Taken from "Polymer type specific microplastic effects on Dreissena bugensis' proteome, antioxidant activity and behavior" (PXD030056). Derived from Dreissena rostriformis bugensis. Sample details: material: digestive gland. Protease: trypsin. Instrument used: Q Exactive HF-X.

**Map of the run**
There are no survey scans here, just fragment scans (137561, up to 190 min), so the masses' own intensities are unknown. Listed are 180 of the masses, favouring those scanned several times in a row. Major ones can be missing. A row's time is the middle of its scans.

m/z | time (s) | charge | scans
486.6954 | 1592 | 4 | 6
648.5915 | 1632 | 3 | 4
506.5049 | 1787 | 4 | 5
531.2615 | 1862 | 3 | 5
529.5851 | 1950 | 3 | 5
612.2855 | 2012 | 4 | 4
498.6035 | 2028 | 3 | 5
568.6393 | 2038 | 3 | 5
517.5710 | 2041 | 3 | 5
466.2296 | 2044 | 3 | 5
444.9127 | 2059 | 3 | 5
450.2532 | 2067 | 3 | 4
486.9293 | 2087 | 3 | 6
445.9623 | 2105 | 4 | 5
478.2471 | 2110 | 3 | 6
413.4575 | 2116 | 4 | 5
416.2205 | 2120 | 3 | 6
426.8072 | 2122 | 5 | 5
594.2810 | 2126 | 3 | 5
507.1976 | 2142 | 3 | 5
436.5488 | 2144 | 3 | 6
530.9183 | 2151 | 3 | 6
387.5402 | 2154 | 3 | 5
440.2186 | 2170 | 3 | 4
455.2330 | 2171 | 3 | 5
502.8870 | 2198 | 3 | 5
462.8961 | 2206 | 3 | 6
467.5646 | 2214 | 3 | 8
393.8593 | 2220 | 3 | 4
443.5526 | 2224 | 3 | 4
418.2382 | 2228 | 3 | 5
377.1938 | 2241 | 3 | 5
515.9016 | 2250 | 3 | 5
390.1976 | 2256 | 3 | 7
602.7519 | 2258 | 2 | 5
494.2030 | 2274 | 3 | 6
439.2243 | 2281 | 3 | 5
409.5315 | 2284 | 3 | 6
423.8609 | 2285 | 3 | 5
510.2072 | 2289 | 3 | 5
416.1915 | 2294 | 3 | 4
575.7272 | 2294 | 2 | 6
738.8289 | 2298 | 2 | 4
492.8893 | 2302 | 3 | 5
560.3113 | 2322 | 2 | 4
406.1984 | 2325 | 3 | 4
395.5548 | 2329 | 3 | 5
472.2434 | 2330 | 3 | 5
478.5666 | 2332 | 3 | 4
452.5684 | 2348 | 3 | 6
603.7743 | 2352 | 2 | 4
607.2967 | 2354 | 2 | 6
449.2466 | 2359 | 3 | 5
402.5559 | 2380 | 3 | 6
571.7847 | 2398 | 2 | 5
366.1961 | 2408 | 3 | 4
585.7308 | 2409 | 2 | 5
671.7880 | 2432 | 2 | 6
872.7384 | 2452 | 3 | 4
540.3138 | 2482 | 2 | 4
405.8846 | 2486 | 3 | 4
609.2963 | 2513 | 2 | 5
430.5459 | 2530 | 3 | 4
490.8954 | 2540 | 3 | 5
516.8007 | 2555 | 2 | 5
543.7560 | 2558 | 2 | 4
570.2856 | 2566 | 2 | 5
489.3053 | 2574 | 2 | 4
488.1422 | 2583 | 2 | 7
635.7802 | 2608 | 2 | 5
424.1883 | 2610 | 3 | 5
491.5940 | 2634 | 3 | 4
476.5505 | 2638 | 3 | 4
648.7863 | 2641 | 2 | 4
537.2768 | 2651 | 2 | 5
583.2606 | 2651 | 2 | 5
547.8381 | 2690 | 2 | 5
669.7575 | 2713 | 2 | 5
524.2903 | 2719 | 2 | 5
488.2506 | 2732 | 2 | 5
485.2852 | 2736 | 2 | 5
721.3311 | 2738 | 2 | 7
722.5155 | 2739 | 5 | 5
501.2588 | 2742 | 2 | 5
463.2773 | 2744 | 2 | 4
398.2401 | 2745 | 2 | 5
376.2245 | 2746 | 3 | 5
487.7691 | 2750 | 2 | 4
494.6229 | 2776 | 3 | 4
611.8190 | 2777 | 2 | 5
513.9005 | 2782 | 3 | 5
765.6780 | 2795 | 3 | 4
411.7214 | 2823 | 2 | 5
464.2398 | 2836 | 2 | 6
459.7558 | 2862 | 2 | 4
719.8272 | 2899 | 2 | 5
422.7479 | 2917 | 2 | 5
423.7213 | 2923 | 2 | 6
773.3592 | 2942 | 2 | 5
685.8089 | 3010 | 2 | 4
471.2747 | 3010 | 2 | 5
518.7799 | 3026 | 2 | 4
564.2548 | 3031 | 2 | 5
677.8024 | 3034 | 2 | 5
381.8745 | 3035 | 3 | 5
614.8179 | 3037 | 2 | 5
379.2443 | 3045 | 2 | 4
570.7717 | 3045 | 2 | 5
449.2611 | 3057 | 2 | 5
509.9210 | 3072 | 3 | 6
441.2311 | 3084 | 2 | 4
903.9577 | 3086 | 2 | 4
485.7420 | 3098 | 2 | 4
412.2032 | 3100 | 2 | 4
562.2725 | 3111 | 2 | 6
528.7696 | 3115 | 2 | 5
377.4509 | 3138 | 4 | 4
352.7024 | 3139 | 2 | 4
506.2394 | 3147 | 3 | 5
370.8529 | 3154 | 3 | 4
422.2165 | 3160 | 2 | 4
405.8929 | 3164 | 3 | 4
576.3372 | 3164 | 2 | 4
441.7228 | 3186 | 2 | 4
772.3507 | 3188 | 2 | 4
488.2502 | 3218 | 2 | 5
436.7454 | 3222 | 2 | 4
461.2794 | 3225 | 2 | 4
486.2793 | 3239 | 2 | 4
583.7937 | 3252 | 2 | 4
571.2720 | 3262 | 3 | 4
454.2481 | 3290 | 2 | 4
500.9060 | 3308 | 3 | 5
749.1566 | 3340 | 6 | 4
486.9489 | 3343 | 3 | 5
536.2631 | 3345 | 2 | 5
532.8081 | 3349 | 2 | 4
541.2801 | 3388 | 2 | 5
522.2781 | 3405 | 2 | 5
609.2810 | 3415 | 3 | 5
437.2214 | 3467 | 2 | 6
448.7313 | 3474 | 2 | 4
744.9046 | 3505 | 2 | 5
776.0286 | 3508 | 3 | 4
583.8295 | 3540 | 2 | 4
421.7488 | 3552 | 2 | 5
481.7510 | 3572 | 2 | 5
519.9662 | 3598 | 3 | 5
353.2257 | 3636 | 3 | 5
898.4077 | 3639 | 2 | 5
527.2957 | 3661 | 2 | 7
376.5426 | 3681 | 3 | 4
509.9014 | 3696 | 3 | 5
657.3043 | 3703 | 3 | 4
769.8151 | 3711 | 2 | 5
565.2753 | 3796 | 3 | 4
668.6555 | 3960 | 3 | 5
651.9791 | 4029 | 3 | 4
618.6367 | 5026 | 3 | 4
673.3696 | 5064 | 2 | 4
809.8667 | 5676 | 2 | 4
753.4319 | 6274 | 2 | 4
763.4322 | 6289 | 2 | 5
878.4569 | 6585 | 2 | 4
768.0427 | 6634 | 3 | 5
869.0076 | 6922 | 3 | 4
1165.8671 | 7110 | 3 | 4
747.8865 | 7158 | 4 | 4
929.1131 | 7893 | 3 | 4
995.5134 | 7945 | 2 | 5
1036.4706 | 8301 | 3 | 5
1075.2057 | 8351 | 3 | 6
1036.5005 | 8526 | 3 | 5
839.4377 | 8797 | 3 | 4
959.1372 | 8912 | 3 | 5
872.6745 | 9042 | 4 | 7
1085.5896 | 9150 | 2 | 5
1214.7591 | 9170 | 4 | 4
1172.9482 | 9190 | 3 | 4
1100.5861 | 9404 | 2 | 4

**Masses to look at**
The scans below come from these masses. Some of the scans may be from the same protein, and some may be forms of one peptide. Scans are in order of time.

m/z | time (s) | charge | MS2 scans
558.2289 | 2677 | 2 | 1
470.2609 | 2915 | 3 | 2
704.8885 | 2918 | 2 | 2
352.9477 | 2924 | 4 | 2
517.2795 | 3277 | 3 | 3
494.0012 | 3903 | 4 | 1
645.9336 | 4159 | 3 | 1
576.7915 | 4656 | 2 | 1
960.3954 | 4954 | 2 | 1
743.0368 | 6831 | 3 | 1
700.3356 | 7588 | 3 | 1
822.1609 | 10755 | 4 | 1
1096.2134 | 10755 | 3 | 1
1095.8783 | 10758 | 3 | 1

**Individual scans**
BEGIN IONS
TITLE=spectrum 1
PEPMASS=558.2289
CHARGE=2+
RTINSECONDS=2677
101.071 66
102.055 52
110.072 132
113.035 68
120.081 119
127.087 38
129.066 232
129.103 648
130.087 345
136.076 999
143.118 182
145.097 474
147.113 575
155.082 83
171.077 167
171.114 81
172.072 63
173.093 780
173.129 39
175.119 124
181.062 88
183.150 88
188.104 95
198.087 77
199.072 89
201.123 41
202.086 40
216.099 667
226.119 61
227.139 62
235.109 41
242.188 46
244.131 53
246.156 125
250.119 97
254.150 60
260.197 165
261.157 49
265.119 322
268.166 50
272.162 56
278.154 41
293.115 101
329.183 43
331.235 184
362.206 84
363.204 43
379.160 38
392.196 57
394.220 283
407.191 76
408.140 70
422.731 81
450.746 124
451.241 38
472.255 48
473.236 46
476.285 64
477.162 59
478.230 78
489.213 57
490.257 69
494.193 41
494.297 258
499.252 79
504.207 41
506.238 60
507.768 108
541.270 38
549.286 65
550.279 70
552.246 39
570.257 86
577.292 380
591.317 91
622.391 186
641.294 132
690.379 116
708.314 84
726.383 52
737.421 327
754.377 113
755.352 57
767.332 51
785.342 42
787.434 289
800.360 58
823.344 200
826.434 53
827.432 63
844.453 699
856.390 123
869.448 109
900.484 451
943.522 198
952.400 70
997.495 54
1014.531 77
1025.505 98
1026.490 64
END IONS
Potential peptides:
- YEDMANNMK, high
From: 14-3-3 domain-containing protein (DPMN_086258, A0A9D3YH81, Dreissena polymorpha)
Annotated peaks:
102.055: immonium E
129.103: y1-H2O
130.087: y1-NH3
136.076: immonium Y
147.113: y1
265.119: a2
278.154: y2
293.115: b2
392.196: y3
408.140: b3
489.213: y4-NH3
506.238: y4
708.314: y6
823.344: y7
952.400: y8

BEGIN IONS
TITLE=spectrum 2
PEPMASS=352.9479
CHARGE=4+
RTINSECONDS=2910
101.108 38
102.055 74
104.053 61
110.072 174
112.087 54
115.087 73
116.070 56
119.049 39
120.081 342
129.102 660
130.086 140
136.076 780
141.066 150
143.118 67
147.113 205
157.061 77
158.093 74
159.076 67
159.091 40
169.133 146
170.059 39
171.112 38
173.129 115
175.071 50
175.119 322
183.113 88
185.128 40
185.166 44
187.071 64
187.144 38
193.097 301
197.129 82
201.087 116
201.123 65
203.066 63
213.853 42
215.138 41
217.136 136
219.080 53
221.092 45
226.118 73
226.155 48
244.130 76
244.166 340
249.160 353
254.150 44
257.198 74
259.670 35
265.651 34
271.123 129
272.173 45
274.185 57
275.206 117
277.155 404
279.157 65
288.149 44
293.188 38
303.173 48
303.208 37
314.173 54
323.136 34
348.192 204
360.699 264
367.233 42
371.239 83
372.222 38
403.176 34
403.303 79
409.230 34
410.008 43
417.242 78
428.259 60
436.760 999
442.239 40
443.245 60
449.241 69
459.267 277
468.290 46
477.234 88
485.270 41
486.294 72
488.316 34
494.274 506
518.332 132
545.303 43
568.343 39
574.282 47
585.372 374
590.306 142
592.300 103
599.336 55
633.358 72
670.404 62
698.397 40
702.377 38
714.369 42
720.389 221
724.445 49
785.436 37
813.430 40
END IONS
Potential peptides:
- YLAEVLSDDKKK, high
From: 14-3-3 domain-containing protein (DPMN_086258, A0A9D3YH81, Dreissena polymorpha)
Annotated peaks:
101.108: immonium K
102.055: immonium E
129.102: y1-H2O
130.086: y1-NH3
136.076: immonium Y
147.113: y1
249.160: a2
257.198: y2-H2O
259.670: y4++
275.206: y2
277.155: b2
314.173: int LAE
348.192: b3
360.699: y6++
372.222: int DKK
403.303: y3
417.242: y7++
449.241: a4
477.234: b4
518.332: y4
633.358: y5
702.377: y6-H2O
720.389: y6

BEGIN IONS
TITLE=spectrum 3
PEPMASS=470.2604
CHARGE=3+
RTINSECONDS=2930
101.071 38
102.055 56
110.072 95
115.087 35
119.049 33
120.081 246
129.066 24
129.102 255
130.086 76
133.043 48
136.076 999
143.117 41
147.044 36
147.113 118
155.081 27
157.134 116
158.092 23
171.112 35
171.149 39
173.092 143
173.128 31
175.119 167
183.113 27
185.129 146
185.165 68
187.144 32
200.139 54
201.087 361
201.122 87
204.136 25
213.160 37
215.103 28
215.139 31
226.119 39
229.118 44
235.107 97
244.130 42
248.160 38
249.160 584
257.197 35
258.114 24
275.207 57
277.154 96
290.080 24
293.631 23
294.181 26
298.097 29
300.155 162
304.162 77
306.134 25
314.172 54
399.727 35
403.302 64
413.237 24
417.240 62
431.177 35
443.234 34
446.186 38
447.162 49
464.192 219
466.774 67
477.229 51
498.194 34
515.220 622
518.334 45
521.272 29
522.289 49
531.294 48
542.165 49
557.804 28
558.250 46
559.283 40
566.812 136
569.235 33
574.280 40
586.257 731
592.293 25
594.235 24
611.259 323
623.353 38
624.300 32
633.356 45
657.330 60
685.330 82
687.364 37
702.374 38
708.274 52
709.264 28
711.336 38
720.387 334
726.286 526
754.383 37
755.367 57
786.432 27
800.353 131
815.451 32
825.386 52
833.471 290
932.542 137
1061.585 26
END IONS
The same neutral mass as scan 2, in a different charge state and at about the same time. Shared peaks include scan 2's b4, y1, y2, y3, y4, y5, y6 and y7++.
Potential peptides:
- YLAEVLSDDKKK, high
From: 14-3-3 domain-containing protein (DPMN_086258, A0A9D3YH81, Dreissena polymorpha)
Annotated peaks:
102.055: immonium E
129.102: y1-H2O
130.086: y1-NH3
136.076: immonium Y
147.113: y1
249.160: a2
257.197: y2-H2O
275.207: y2
277.154: b2
300.155: int AEV
314.172: int LAE
403.302: y3
413.237: int LAEV
417.240: y7++
431.177: int LSDD
446.186: int SDDK
466.774: y8++
477.229: b4
518.334: y4
522.289: y9-H2O++
531.294: y9++
557.804: y10-H2O++
566.812: y10++
623.353: y11++
633.356: y5
702.374: y6-H2O
720.387: y6
833.471: y7
932.542: y8
1061.585: y9
Further peaks fit a co-eluting peptide: NREDAVDFC(cam)ER, charge 3, m/z 470.87; its peaks: y1 175.119, y2 304.162, y3 464.192, b4 515.220, b5 586.257, y4 611.259, y5 726.286, b7 800.353

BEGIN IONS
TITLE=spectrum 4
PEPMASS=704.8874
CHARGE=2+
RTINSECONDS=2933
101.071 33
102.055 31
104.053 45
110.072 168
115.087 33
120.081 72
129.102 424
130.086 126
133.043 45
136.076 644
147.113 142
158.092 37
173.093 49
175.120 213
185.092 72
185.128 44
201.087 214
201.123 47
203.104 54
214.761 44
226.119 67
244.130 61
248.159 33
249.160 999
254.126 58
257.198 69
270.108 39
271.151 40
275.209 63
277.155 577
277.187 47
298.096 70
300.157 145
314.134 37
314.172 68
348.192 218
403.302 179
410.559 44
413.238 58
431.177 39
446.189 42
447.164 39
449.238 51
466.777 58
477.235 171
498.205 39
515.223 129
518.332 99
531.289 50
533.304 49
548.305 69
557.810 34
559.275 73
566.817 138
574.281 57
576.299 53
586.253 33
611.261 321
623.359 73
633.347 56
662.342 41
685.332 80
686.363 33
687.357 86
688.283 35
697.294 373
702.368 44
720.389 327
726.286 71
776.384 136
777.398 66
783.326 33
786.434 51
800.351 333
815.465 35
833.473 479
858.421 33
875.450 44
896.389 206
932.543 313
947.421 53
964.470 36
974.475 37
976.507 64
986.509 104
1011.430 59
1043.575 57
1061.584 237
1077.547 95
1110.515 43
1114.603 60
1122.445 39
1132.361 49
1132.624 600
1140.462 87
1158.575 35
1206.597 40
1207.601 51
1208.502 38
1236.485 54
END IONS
Same neutral mass as scan 3, at another charge and at about the same time. Recurring here: that scan's y6, y7, y8, y8++, y9, y9++, y10++ and y11++.
Potential peptides:
- YLAEVLSDDKKK, high
From: 14-3-3 domain-containing protein (DPMN_086258, A0A9D3YH81, Dreissena polymorpha)
Annotated peaks:
102.055: immonium E
129.102: y1-H2O
130.086: y1-NH3
136.076: immonium Y
147.113: y1
173.093: int AE-CO
185.128: int LA
201.087: int AE
201.123: int LS
244.130: int DK
249.160: a2
257.198: y2-H2O
275.209: y2
277.155: b2
300.157: int AEV
314.172: int LAE
348.192: b3
403.302: y3
413.238: int LAEV
431.177: int LSDD
446.189: int SDDK
449.238: a4
466.777: y8++
477.235: b4
518.332: y4
531.289: y9++
548.305: a5
557.810: y10-H2O++
559.275: b10-NH3++
566.817: y10++
576.299: b5
623.359: y11++
720.389: y6
815.465: y7-H2O
833.473: y7
932.543: y8
1043.575: y9-H2O
1061.584: y9
1114.603: y10-H2O
1132.624: y10
Further peaks fit a co-eluting peptide: NREDAVDFC(cam)ER, charge 2, m/z 705.80; its peaks: y1 175.120, b2 271.151, b4 515.223, y4 611.261, y5 726.286, b7 800.351, y7 896.389, b8 947.421, y9 1140.462

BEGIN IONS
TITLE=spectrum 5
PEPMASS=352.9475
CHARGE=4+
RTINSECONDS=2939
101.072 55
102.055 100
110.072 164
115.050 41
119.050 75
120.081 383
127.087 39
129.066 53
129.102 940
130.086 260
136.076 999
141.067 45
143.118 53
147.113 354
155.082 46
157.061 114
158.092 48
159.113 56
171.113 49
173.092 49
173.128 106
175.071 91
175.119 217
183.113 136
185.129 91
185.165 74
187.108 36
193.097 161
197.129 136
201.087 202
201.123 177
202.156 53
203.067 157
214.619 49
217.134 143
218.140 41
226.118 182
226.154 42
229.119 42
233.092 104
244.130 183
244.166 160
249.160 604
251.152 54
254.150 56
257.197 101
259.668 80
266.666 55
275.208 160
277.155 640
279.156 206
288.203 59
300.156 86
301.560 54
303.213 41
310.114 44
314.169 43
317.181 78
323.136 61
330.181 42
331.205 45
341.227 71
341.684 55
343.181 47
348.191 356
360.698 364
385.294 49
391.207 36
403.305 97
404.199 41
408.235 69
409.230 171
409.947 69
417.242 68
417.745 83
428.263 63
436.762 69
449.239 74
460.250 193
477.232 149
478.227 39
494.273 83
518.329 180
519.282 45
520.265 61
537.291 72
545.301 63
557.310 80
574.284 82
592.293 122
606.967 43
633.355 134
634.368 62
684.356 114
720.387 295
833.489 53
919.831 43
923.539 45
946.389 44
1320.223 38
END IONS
The same neutral mass as scan 4, in a different charge state and at about the same time. The peaks in common include that scan's b2, b3, b4, y1, y2, y3, y4 and y6.
Potential peptides:
- YLAEVLSDDKKK, high
From: 14-3-3 domain-containing protein (DPMN_086258, A0A9D3YH81, Dreissena polymorpha)
Annotated peaks:
102.055: immonium E
129.102: y1-H2O
130.086: y1-NH3
136.076: immonium Y
147.113: y1
202.156: y3++
249.160: a2
251.152: y4-NH3++
257.197: y2-H2O
259.668: y4++
275.208: y2
277.155: b2
300.156: int AEV
314.169: int LAE
317.181: y5++
330.181: b3-H2O
348.191: b3
360.698: y6++
385.294: y3-H2O
403.305: y3
408.235: y7-H2O++
417.242: y7++
449.239: a4
477.232: b4
518.329: y4
633.355: y5
720.387: y6

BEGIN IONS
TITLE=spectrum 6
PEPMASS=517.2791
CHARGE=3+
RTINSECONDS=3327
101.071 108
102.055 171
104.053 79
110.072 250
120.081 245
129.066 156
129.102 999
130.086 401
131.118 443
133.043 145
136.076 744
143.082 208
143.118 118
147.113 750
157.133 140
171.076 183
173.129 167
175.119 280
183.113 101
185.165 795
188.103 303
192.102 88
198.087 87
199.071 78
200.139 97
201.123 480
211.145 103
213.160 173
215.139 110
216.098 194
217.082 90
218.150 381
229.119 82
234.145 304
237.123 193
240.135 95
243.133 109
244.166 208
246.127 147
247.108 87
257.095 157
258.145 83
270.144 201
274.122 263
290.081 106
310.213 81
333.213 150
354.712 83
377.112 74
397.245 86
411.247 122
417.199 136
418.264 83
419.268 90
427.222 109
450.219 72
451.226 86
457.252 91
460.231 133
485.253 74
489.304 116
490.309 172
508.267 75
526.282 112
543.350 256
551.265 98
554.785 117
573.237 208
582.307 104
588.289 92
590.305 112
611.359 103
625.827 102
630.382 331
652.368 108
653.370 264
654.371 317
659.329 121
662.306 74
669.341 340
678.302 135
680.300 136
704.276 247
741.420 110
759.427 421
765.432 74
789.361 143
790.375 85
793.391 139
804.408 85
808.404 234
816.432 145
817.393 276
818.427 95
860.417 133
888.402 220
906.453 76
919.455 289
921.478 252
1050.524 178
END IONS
Potential peptides:
- VISSIELKETSSEK, high
From: 14-3-3 domain-containing protein (DPMN_086258, A0A9D3YH81, Dreissena polymorpha)
Annotated peaks:
102.055: immonium E
129.102: y1-H2O
130.086: y1-NH3
147.113: y1
185.165: a2
213.160: b2
258.145: y2-H2O
417.199: int SSIE
450.219: y4
551.265: y5
582.307: y10++
625.827: y11++
662.306: y6-H2O
669.341: y12++
680.300: y6
808.404: y7
921.478: y8
1050.524: y9

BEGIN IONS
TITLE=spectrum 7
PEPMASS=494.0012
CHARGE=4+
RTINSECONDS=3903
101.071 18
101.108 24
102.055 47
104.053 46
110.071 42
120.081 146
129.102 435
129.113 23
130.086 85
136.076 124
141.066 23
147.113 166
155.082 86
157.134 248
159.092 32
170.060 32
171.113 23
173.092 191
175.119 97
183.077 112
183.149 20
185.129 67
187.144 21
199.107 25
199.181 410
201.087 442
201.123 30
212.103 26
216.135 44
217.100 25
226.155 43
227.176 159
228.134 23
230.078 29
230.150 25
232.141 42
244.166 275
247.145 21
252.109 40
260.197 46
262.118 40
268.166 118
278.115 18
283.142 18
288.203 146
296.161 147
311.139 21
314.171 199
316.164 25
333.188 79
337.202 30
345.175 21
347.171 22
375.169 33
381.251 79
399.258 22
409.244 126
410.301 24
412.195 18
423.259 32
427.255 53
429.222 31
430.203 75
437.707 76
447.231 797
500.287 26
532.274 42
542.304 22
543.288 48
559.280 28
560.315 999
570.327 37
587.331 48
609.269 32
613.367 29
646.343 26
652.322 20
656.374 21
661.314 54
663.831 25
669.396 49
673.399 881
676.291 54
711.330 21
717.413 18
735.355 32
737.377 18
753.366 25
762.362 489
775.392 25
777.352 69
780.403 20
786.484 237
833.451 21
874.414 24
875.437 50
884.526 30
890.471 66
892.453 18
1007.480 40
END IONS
Potential peptides:
- ALNDSKEDSESKVFYLK, fairly high
From: 14-3-3 domain-containing protein (DPMN_086258, A0A9D3YH81, Dreissena polymorpha)
Annotated peaks:
101.108: immonium K
102.055: immonium E
120.081: immonium F
129.102: y1-H2O
130.086: y1-NH3
136.076: immonium Y
147.113: y1
157.134: a2
185.129: b2
260.197: y2
423.259: y3
570.327: y4
663.831: y11-H2O++
669.396: y5
780.403: y13++
884.526: y7

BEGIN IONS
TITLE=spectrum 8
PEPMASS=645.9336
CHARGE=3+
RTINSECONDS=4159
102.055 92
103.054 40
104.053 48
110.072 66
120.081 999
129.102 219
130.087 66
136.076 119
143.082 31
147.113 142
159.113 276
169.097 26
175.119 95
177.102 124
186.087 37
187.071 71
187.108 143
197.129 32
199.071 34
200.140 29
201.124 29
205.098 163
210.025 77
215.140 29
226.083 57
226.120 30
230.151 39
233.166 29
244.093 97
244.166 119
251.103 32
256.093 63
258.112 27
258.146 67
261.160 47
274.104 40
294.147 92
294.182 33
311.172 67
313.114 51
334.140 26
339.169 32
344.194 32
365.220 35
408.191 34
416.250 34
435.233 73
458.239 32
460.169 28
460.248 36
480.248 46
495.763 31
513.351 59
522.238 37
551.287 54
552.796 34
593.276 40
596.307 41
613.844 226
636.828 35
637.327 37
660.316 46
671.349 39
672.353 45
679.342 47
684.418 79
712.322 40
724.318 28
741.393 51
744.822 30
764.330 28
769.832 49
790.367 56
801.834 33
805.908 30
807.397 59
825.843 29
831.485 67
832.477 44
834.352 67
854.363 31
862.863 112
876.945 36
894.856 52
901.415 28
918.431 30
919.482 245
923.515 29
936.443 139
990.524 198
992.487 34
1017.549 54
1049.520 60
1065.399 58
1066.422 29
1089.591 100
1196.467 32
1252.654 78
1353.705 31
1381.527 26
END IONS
Potential peptides:
- FGEDAERYEDMANNM(ox)K, high
From: 14-3-3 domain-containing protein (DPMN_086258, A0A9D3YH81, Dreissena polymorpha)
Annotated peaks:
102.055: immonium E
104.053: immonium M
120.081: immonium F
129.102: y1-H2O
130.087: y1-NH3
136.076: immonium Y
147.113: y1
177.102: a2
205.098: b2
230.151: y2-CH4SO
294.147: y2
334.140: b3
344.194: y3-CH4SO
408.191: y3
458.239: y4-CH4SO
522.238: y4
593.276: y5
660.316: y6-CH4SO
724.318: y6
769.832: y13-CH4SO++
801.834: y13++
862.863: y15-CH4SO++
894.856: y15++

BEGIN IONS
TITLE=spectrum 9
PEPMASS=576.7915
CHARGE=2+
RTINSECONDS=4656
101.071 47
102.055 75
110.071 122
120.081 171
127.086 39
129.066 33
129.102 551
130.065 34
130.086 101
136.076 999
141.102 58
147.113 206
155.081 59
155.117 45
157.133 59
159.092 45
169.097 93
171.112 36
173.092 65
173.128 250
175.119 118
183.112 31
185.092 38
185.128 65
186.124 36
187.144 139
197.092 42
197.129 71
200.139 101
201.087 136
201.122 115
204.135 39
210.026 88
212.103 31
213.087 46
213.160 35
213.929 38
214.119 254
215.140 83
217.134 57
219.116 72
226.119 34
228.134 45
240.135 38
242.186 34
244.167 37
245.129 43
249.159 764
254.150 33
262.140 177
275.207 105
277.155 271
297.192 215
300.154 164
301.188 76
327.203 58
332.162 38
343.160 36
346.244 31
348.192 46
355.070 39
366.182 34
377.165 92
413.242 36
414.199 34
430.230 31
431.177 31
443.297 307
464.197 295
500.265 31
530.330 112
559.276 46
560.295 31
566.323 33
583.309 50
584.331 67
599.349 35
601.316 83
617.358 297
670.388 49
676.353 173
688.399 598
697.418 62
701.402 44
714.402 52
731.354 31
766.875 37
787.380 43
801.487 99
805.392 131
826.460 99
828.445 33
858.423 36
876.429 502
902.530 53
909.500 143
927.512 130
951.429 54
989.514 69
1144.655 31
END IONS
Against scan 3, this peptide measures about 256.19 Da lighter. Recurring here: scan 3's b2 and y1. Moved by the same mass: that scan's y4 to 262.140 (y2 here), y5 to 377.165 (y3 here), y6 to 464.197 (y4 here), y8 to 676.353 (y6 here), y9 to 805.392 (y7 here).
Potential peptides:
- YLAEVLSDDK, high
From: 14-3-3 domain-containing protein (DPMN_086258, A0A9D3YH81, Dreissena polymorpha)
Annotated peaks:
102.055: immonium E
129.102: y1-H2O
130.086: y1-NH3
136.076: immonium Y
147.113: y1
249.159: a2
262.140: y2
277.155: b2
300.154: int AEV
348.192: b3
377.165: y3
413.242: int LAEV
431.177: int LSDD
464.197: y4
559.276: y5-H2O
676.353: y6
787.380: y7-H2O
805.392: y7
858.423: y8-H2O
876.429: y8
989.514: y9

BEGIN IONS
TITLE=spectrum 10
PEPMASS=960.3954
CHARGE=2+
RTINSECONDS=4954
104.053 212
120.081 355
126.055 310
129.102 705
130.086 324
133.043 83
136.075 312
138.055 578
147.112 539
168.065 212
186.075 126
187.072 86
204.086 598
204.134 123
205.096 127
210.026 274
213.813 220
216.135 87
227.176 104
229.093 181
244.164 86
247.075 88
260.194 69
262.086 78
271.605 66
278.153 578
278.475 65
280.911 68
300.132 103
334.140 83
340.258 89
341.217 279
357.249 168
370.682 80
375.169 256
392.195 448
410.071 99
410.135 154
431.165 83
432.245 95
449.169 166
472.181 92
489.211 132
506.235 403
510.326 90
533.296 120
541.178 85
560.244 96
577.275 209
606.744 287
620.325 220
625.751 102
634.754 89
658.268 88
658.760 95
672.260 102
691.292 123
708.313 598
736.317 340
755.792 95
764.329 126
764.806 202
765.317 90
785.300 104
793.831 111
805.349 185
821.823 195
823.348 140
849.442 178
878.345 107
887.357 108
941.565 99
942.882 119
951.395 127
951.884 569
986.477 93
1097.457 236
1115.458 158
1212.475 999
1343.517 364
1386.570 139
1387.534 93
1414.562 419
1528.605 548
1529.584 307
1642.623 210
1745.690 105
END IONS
Compared with scan 8, the neutral mass is about 16.00 Da lighter. Recurring here: that scan's b2, b3 and y1. Moved by the same mass: that scan's y2 to 278.153, y3 to 392.195, y4 to 506.235, y5 to 577.275, y6 to 708.313.
Potential peptides:
- FGEDAERYEDMANNMK, high
From: 14-3-3 domain-containing protein (DPMN_086258, A0A9D3YH81, Dreissena polymorpha)
Annotated peaks:
104.053: immonium M
120.081: immonium F
129.102: y1-H2O
130.086: y1-NH3
136.075: immonium Y
147.112: y1
187.072: int GE
205.096: b2
229.093: int NN
247.075: int DM
278.153: y2
300.132: int ANN
334.140: b3
375.169: y3-NH3
392.195: y3
449.169: b4
489.211: y4-NH3
506.235: y4
560.244: y5-NH3
577.275: y5
606.744: b10++
672.260: b11++
691.292: y6-NH3
708.313: y6
736.317: y12++
755.792: b13-H2O++
764.806: b13++
793.831: y13++
805.349: b7
821.823: b14++
823.348: y7
878.345: b15-H2O++
887.357: b15++
951.395: prec-H2O++
951.884: prec-NH3++
1097.457: b9
1115.458: y9
1212.475: b10
1343.517: b11
1414.562: b12
1528.605: b13
1642.623: b14

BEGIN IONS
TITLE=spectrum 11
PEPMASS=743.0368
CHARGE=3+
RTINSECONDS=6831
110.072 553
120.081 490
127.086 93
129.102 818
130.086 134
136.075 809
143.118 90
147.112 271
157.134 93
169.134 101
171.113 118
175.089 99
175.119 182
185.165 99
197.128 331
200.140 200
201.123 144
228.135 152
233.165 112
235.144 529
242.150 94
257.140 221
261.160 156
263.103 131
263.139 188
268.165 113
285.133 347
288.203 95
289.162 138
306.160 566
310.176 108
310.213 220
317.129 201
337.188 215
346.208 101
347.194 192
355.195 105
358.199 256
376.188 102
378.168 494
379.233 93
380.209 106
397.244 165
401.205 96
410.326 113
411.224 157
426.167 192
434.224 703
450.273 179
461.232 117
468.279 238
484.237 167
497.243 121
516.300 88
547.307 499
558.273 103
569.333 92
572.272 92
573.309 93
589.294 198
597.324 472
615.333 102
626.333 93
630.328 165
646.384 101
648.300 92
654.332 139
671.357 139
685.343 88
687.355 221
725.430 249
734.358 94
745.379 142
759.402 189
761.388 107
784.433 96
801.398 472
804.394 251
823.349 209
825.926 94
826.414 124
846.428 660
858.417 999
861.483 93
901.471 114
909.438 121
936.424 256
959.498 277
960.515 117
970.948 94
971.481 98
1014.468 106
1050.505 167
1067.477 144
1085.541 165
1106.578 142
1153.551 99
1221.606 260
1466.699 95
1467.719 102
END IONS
Potential peptides:
- KAFDDAIAELDNLREDTYK, fairly high
From: 14-3-3 domain-containing protein (DPMN_086258, A0A9D3YH81, Dreissena polymorpha)
Annotated peaks:
120.081: immonium F
129.102: y1-H2O
130.086: y1-NH3
136.075: immonium Y
147.112: y1
200.140: b2
310.176: y2
411.224: y3
648.300: b6
761.388: b7
825.926: y14++
1014.468: y17++
1153.551: y9
1466.699: y12
Further peaks fit a co-eluting peptide: VYDFLSAVQDQAK, charge 2, m/z 742.37; its peaks: b2 263.139, y3 346.208, b3 378.168, y4 461.232, y5 589.294, y7 759.402, y8 846.428, y10 1106.578, y11 1221.606

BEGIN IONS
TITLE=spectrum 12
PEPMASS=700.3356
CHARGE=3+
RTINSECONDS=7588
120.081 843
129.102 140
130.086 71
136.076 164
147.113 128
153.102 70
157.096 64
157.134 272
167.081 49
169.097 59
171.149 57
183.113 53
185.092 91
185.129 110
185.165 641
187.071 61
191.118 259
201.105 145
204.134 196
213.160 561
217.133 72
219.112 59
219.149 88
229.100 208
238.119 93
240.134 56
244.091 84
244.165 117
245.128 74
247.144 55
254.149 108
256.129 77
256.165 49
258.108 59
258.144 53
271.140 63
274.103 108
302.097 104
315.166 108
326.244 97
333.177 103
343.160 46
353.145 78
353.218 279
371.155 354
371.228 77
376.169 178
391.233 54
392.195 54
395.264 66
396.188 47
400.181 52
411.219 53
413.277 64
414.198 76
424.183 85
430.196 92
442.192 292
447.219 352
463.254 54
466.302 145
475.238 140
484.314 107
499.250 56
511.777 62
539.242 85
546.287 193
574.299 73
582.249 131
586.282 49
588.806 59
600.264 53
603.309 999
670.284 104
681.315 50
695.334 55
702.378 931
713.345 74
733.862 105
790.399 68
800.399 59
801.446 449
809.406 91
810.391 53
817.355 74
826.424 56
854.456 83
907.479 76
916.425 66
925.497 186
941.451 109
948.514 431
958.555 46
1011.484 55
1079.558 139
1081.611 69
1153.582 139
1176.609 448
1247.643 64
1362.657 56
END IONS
Potential peptides:
- AFDDAIAELDNLREDTYK, fairly high
From: 14-3-3 domain-containing protein (DPMN_086258, A0A9D3YH81, Dreissena polymorpha)
Annotated peaks:
120.081: immonium F
129.102: y1-H2O
130.086: y1-NH3
136.076: immonium Y
147.113: y1
191.118: a2
201.105: b2-H2O
219.112: b2
411.219: y3
733.862: y12++
790.399: y13++
Further peaks fit a co-eluting peptide: VIISAPSADAPMFVVGVNEGK, charge 3, m/z 701.04; its peaks: y2 204.134, b2 213.160, b3 326.244, y3 333.177, b4 413.277, y4 447.219, b5 484.314, y5 546.287, y6 603.309, y7 702.378, y8 801.446, b9 854.456, b10 925.497, y9 948.514, y10 1079.558, b12 1153.582, y11 1176.609, y12 1247.643

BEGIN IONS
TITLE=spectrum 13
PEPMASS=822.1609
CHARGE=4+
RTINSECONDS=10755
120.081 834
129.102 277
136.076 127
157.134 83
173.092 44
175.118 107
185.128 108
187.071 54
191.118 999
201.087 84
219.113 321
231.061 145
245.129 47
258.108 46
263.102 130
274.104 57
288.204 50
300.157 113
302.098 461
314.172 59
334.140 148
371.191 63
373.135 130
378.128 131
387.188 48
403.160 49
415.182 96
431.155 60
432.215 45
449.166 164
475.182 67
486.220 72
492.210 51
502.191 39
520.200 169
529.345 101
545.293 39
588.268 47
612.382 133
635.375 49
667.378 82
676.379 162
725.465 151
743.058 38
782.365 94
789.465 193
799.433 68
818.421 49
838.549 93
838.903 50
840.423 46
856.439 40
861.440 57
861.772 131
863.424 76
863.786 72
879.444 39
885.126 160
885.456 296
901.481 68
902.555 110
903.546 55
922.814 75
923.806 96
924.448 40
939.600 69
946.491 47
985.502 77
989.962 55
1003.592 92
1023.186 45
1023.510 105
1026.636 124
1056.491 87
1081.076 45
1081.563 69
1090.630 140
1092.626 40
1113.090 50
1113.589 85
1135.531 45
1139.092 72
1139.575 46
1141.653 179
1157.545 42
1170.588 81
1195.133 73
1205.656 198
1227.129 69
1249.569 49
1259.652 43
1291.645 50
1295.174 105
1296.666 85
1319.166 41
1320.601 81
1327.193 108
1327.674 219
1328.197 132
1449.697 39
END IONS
Potential peptides:
- AFDDAIAELDNLREDTYKDSTLIM(ox)QLLR, high
From: 14-3-3 domain-containing protein (DPMN_086258, A0A9D3YH81, Dreissena polymorpha)
Annotated peaks:
120.081: immonium F
136.076: immonium Y
157.134: int AI-CO
173.092: int AE-CO
175.118: y1
185.128: int AI
187.071: int DA
191.118: a2
201.087: int AE
219.113: b2
231.061: int DD
263.102: int FD
288.204: y2
300.157: int DAI
302.098: int DDA
314.172: int IAE
334.140: b3
371.191: int DAIA
378.128: int FDD
415.182: int DDAI
431.155: b4-H2O
449.166: b4
492.210: a5
502.191: b5-H2O
520.200: b5
529.345: y4
612.382: y5-CH4SO
635.375: y11-CH4SO++
667.378: y11++
676.379: y5
725.465: y6-CH4SO
789.465: y6
799.433: y13++
818.421: y20+++
838.549: y7-CH4SO
861.440: y21+++
861.772: y21+++ isotope
885.126: y22+++
885.456: y22+++ isotope
902.555: y7
922.814: y23+++
939.600: y8-CH4SO
946.491: y24+++
1003.592: y8
1023.186: y26+++
1026.636: y9-CH4SO
1081.076: y18-CH4SO++
1090.630: y9
1113.090: y18++
1113.589: y18++ isotope
1141.653: y10-CH4SO
1170.588: y19++
1195.133: y20-CH4SO++
1205.656: y10
1227.129: y20++
1259.652: y21-CH4SO++
1291.645: y21++
1295.174: y22-CH4SO++
1327.193: y22++

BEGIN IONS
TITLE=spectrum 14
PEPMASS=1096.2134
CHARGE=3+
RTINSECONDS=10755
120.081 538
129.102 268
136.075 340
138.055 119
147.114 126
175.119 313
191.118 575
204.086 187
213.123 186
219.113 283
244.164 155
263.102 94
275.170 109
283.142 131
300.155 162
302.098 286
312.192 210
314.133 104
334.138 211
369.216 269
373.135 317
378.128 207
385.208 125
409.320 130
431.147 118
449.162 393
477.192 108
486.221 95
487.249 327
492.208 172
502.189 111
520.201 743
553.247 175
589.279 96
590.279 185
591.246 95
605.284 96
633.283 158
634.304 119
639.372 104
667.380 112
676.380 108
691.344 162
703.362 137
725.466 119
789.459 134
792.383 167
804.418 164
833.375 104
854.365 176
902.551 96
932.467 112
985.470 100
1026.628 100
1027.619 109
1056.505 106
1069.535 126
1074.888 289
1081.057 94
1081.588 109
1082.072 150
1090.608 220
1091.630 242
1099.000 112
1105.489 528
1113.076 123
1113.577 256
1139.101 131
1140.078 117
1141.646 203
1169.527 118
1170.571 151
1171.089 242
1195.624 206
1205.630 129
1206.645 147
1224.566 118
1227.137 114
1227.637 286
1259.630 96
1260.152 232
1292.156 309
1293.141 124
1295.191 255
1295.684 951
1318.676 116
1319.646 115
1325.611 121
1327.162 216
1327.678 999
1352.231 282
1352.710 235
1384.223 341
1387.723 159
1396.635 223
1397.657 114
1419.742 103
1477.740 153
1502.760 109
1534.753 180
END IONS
Relative to scan 13, this peptide measures about 1.00 Da heavier. Shared peaks include that scan's b4, b5, y1, y5, y6, y7, y9 and y11++. Moved by the same mass, divided by the ion's charge: scan 13's y18++ to 1113.577, y19++ to 1171.089, y20++ to 1227.637, y21++ to 1292.156, y22++ to 1327.678.
Potential peptides:
- AFDDAIAELDN(deam)LREDTYKDSTLIM(ox)QLLR, medium
From: 14-3-3 domain-containing protein (DPMN_086258, A0A9D3YH81, Dreissena polymorpha), if the peptide is right
Annotated peaks:
120.081: immonium F
136.075: immonium Y
175.119: y1
191.118: a2
219.113: b2
300.155: int DAI
302.098: int DDA
334.138: b3
378.128: int FDD
385.208: int AIAE
449.162: b4
492.208: a5
502.189: b5-H2O
520.201: b5
633.283: b6
667.380: y11++
676.380: y5
725.466: y6-CH4SO
789.459: y6
833.375: b8
902.551: y7
1026.628: y9-CH4SO
1090.608: y9
1099.000: b19++
1113.577: y18++
1171.089: y19++
1195.624: y20-CH4SO++
1227.637: y20++
1260.152: y21-CH4SO++
1292.156: y21++
1318.676: y22-H2O++
1327.678: y22++
1384.223: y23++
1419.742: y24++
1502.760: y26-CH4SO++
1534.753: y26++

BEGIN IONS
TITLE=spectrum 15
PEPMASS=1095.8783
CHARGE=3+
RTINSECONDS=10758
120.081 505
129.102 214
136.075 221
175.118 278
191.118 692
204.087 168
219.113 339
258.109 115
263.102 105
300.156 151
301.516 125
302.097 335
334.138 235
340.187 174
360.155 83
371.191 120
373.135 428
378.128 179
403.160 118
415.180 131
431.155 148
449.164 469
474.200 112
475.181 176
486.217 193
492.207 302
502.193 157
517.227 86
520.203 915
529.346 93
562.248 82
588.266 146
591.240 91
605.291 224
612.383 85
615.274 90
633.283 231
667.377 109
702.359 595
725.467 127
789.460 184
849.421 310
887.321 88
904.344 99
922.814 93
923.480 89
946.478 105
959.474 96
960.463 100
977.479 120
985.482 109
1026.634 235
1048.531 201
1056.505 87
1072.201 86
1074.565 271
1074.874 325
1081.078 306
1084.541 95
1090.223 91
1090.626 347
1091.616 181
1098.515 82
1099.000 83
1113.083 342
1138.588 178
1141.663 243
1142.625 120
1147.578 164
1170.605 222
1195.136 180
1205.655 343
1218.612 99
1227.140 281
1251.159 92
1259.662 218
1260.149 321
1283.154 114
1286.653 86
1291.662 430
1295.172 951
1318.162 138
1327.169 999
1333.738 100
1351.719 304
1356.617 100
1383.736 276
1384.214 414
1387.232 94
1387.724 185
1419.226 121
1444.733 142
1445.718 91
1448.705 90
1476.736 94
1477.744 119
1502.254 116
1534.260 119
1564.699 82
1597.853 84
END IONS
The same neutral mass as scan 13, in a different charge state and at about the same time. Recurring here: that scan's y9, y10, y11++, y18++, y19++, y20++, y21++ and y22++.
Potential peptides:
- AFDDAIAELDNLREDTYKDSTLIM(ox)QLLR, high
From: 14-3-3 domain-containing protein (DPMN_086258, A0A9D3YH81, Dreissena polymorpha)
Annotated peaks:
120.081: immonium F
136.075: immonium Y
175.118: y1
191.118: a2
219.113: b2
263.102: int FD
300.156: int DAI
302.097: int DDA
334.138: b3
371.191: int DAIA
378.128: int FDD
415.180: int DDAI
431.155: b4-H2O
449.164: b4
492.207: a5
502.193: b5-H2O
520.203: b5
529.346: y4
605.291: a6
612.383: y5-CH4SO
615.274: b6-H2O
633.283: b6
667.377: y11++
725.467: y6-CH4SO
789.460: y6
1026.634: y9-CH4SO
1072.201: y27+++
1081.078: y18-CH4SO++
1090.223: prec-NH3+++
1090.626: y9
1098.515: b19++
1113.083: y18++
1138.588: y19-CH4SO++
1170.605: y19++
1195.136: y20-CH4SO++
1205.655: y10
1218.612: y20-NH3++
1227.140: y20++
1259.662: y21-CH4SO++
1283.154: y21-NH3++
1291.662: y21++
1295.172: y22-CH4SO++
1318.162: y22-H2O++
1327.169: y22++
1333.738: y11
1351.719: y23-CH4SO++
1383.736: y23++
1387.232: y24-CH4SO++
1387.724: y24-CH4SO++ isotope
1419.226: y24++
1444.733: b13
1476.736: y25++
1502.254: y26-CH4SO++
1534.260: y26++
1597.853: y13

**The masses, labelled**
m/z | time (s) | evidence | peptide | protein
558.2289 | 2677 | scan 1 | YEDMANNMK | 14-3-3 domain-containing protein (A0A9D3YH81)
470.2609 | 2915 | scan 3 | YLAEVLSDDKKK | 14-3-3 domain-containing protein (A0A9D3YH81)
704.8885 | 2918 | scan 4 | YLAEVLSDDKKK | 14-3-3 domain-containing protein (A0A9D3YH81)
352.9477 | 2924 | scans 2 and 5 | YLAEVLSDDKKK | 14-3-3 domain-containing protein (A0A9D3YH81)
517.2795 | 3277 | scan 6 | VISSIELKETSSEK | 14-3-3 domain-containing protein (A0A9D3YH81)
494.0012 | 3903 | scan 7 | ALNDSKEDSESKVFYLK | 14-3-3 domain-containing protein (A0A9D3YH81)
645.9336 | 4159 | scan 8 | FGEDAERYEDMANNM(ox)K | 14-3-3 domain-containing protein (A0A9D3YH81)
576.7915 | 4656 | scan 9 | YLAEVLSDDK | 14-3-3 domain-containing protein (A0A9D3YH81)
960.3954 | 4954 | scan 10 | FGEDAERYEDMANNMK | 14-3-3 domain-containing protein (A0A9D3YH81)
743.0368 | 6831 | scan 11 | KAFDDAIAELDNLREDTYK | 14-3-3 domain-containing protein (A0A9D3YH81)
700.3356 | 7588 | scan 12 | AFDDAIAELDNLREDTYK | 14-3-3 domain-containing protein (A0A9D3YH81)
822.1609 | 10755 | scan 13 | AFDDAIAELDNLREDTYKDSTLIM(ox)QLLR | 14-3-3 domain-containing protein (A0A9D3YH81)
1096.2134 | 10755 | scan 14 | AFDDAIAELDN(deam)LREDTYKDSTLIM(ox)QLLR (uncertain) | 14-3-3 domain-containing protein (A0A9D3YH81), if the peptide is right
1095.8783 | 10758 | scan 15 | AFDDAIAELDNLREDTYKDSTLIM(ox)QLLR | 14-3-3 domain-containing protein (A0A9D3YH81)

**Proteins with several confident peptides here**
- Scans 1, 2, 3, 4, 5, 6, 7, 8, 9, 10, 11, 12, 13 and 15: 9 peptides of 14-3-3 domain-containing protein (DPMN_086258, A0A9D3YH81, Dreissena polymorpha). These scans cover residues 13-28, 62-75, 109-125, 133-144 and 198-226 of its 247 residues. Scan 14 may belong here too.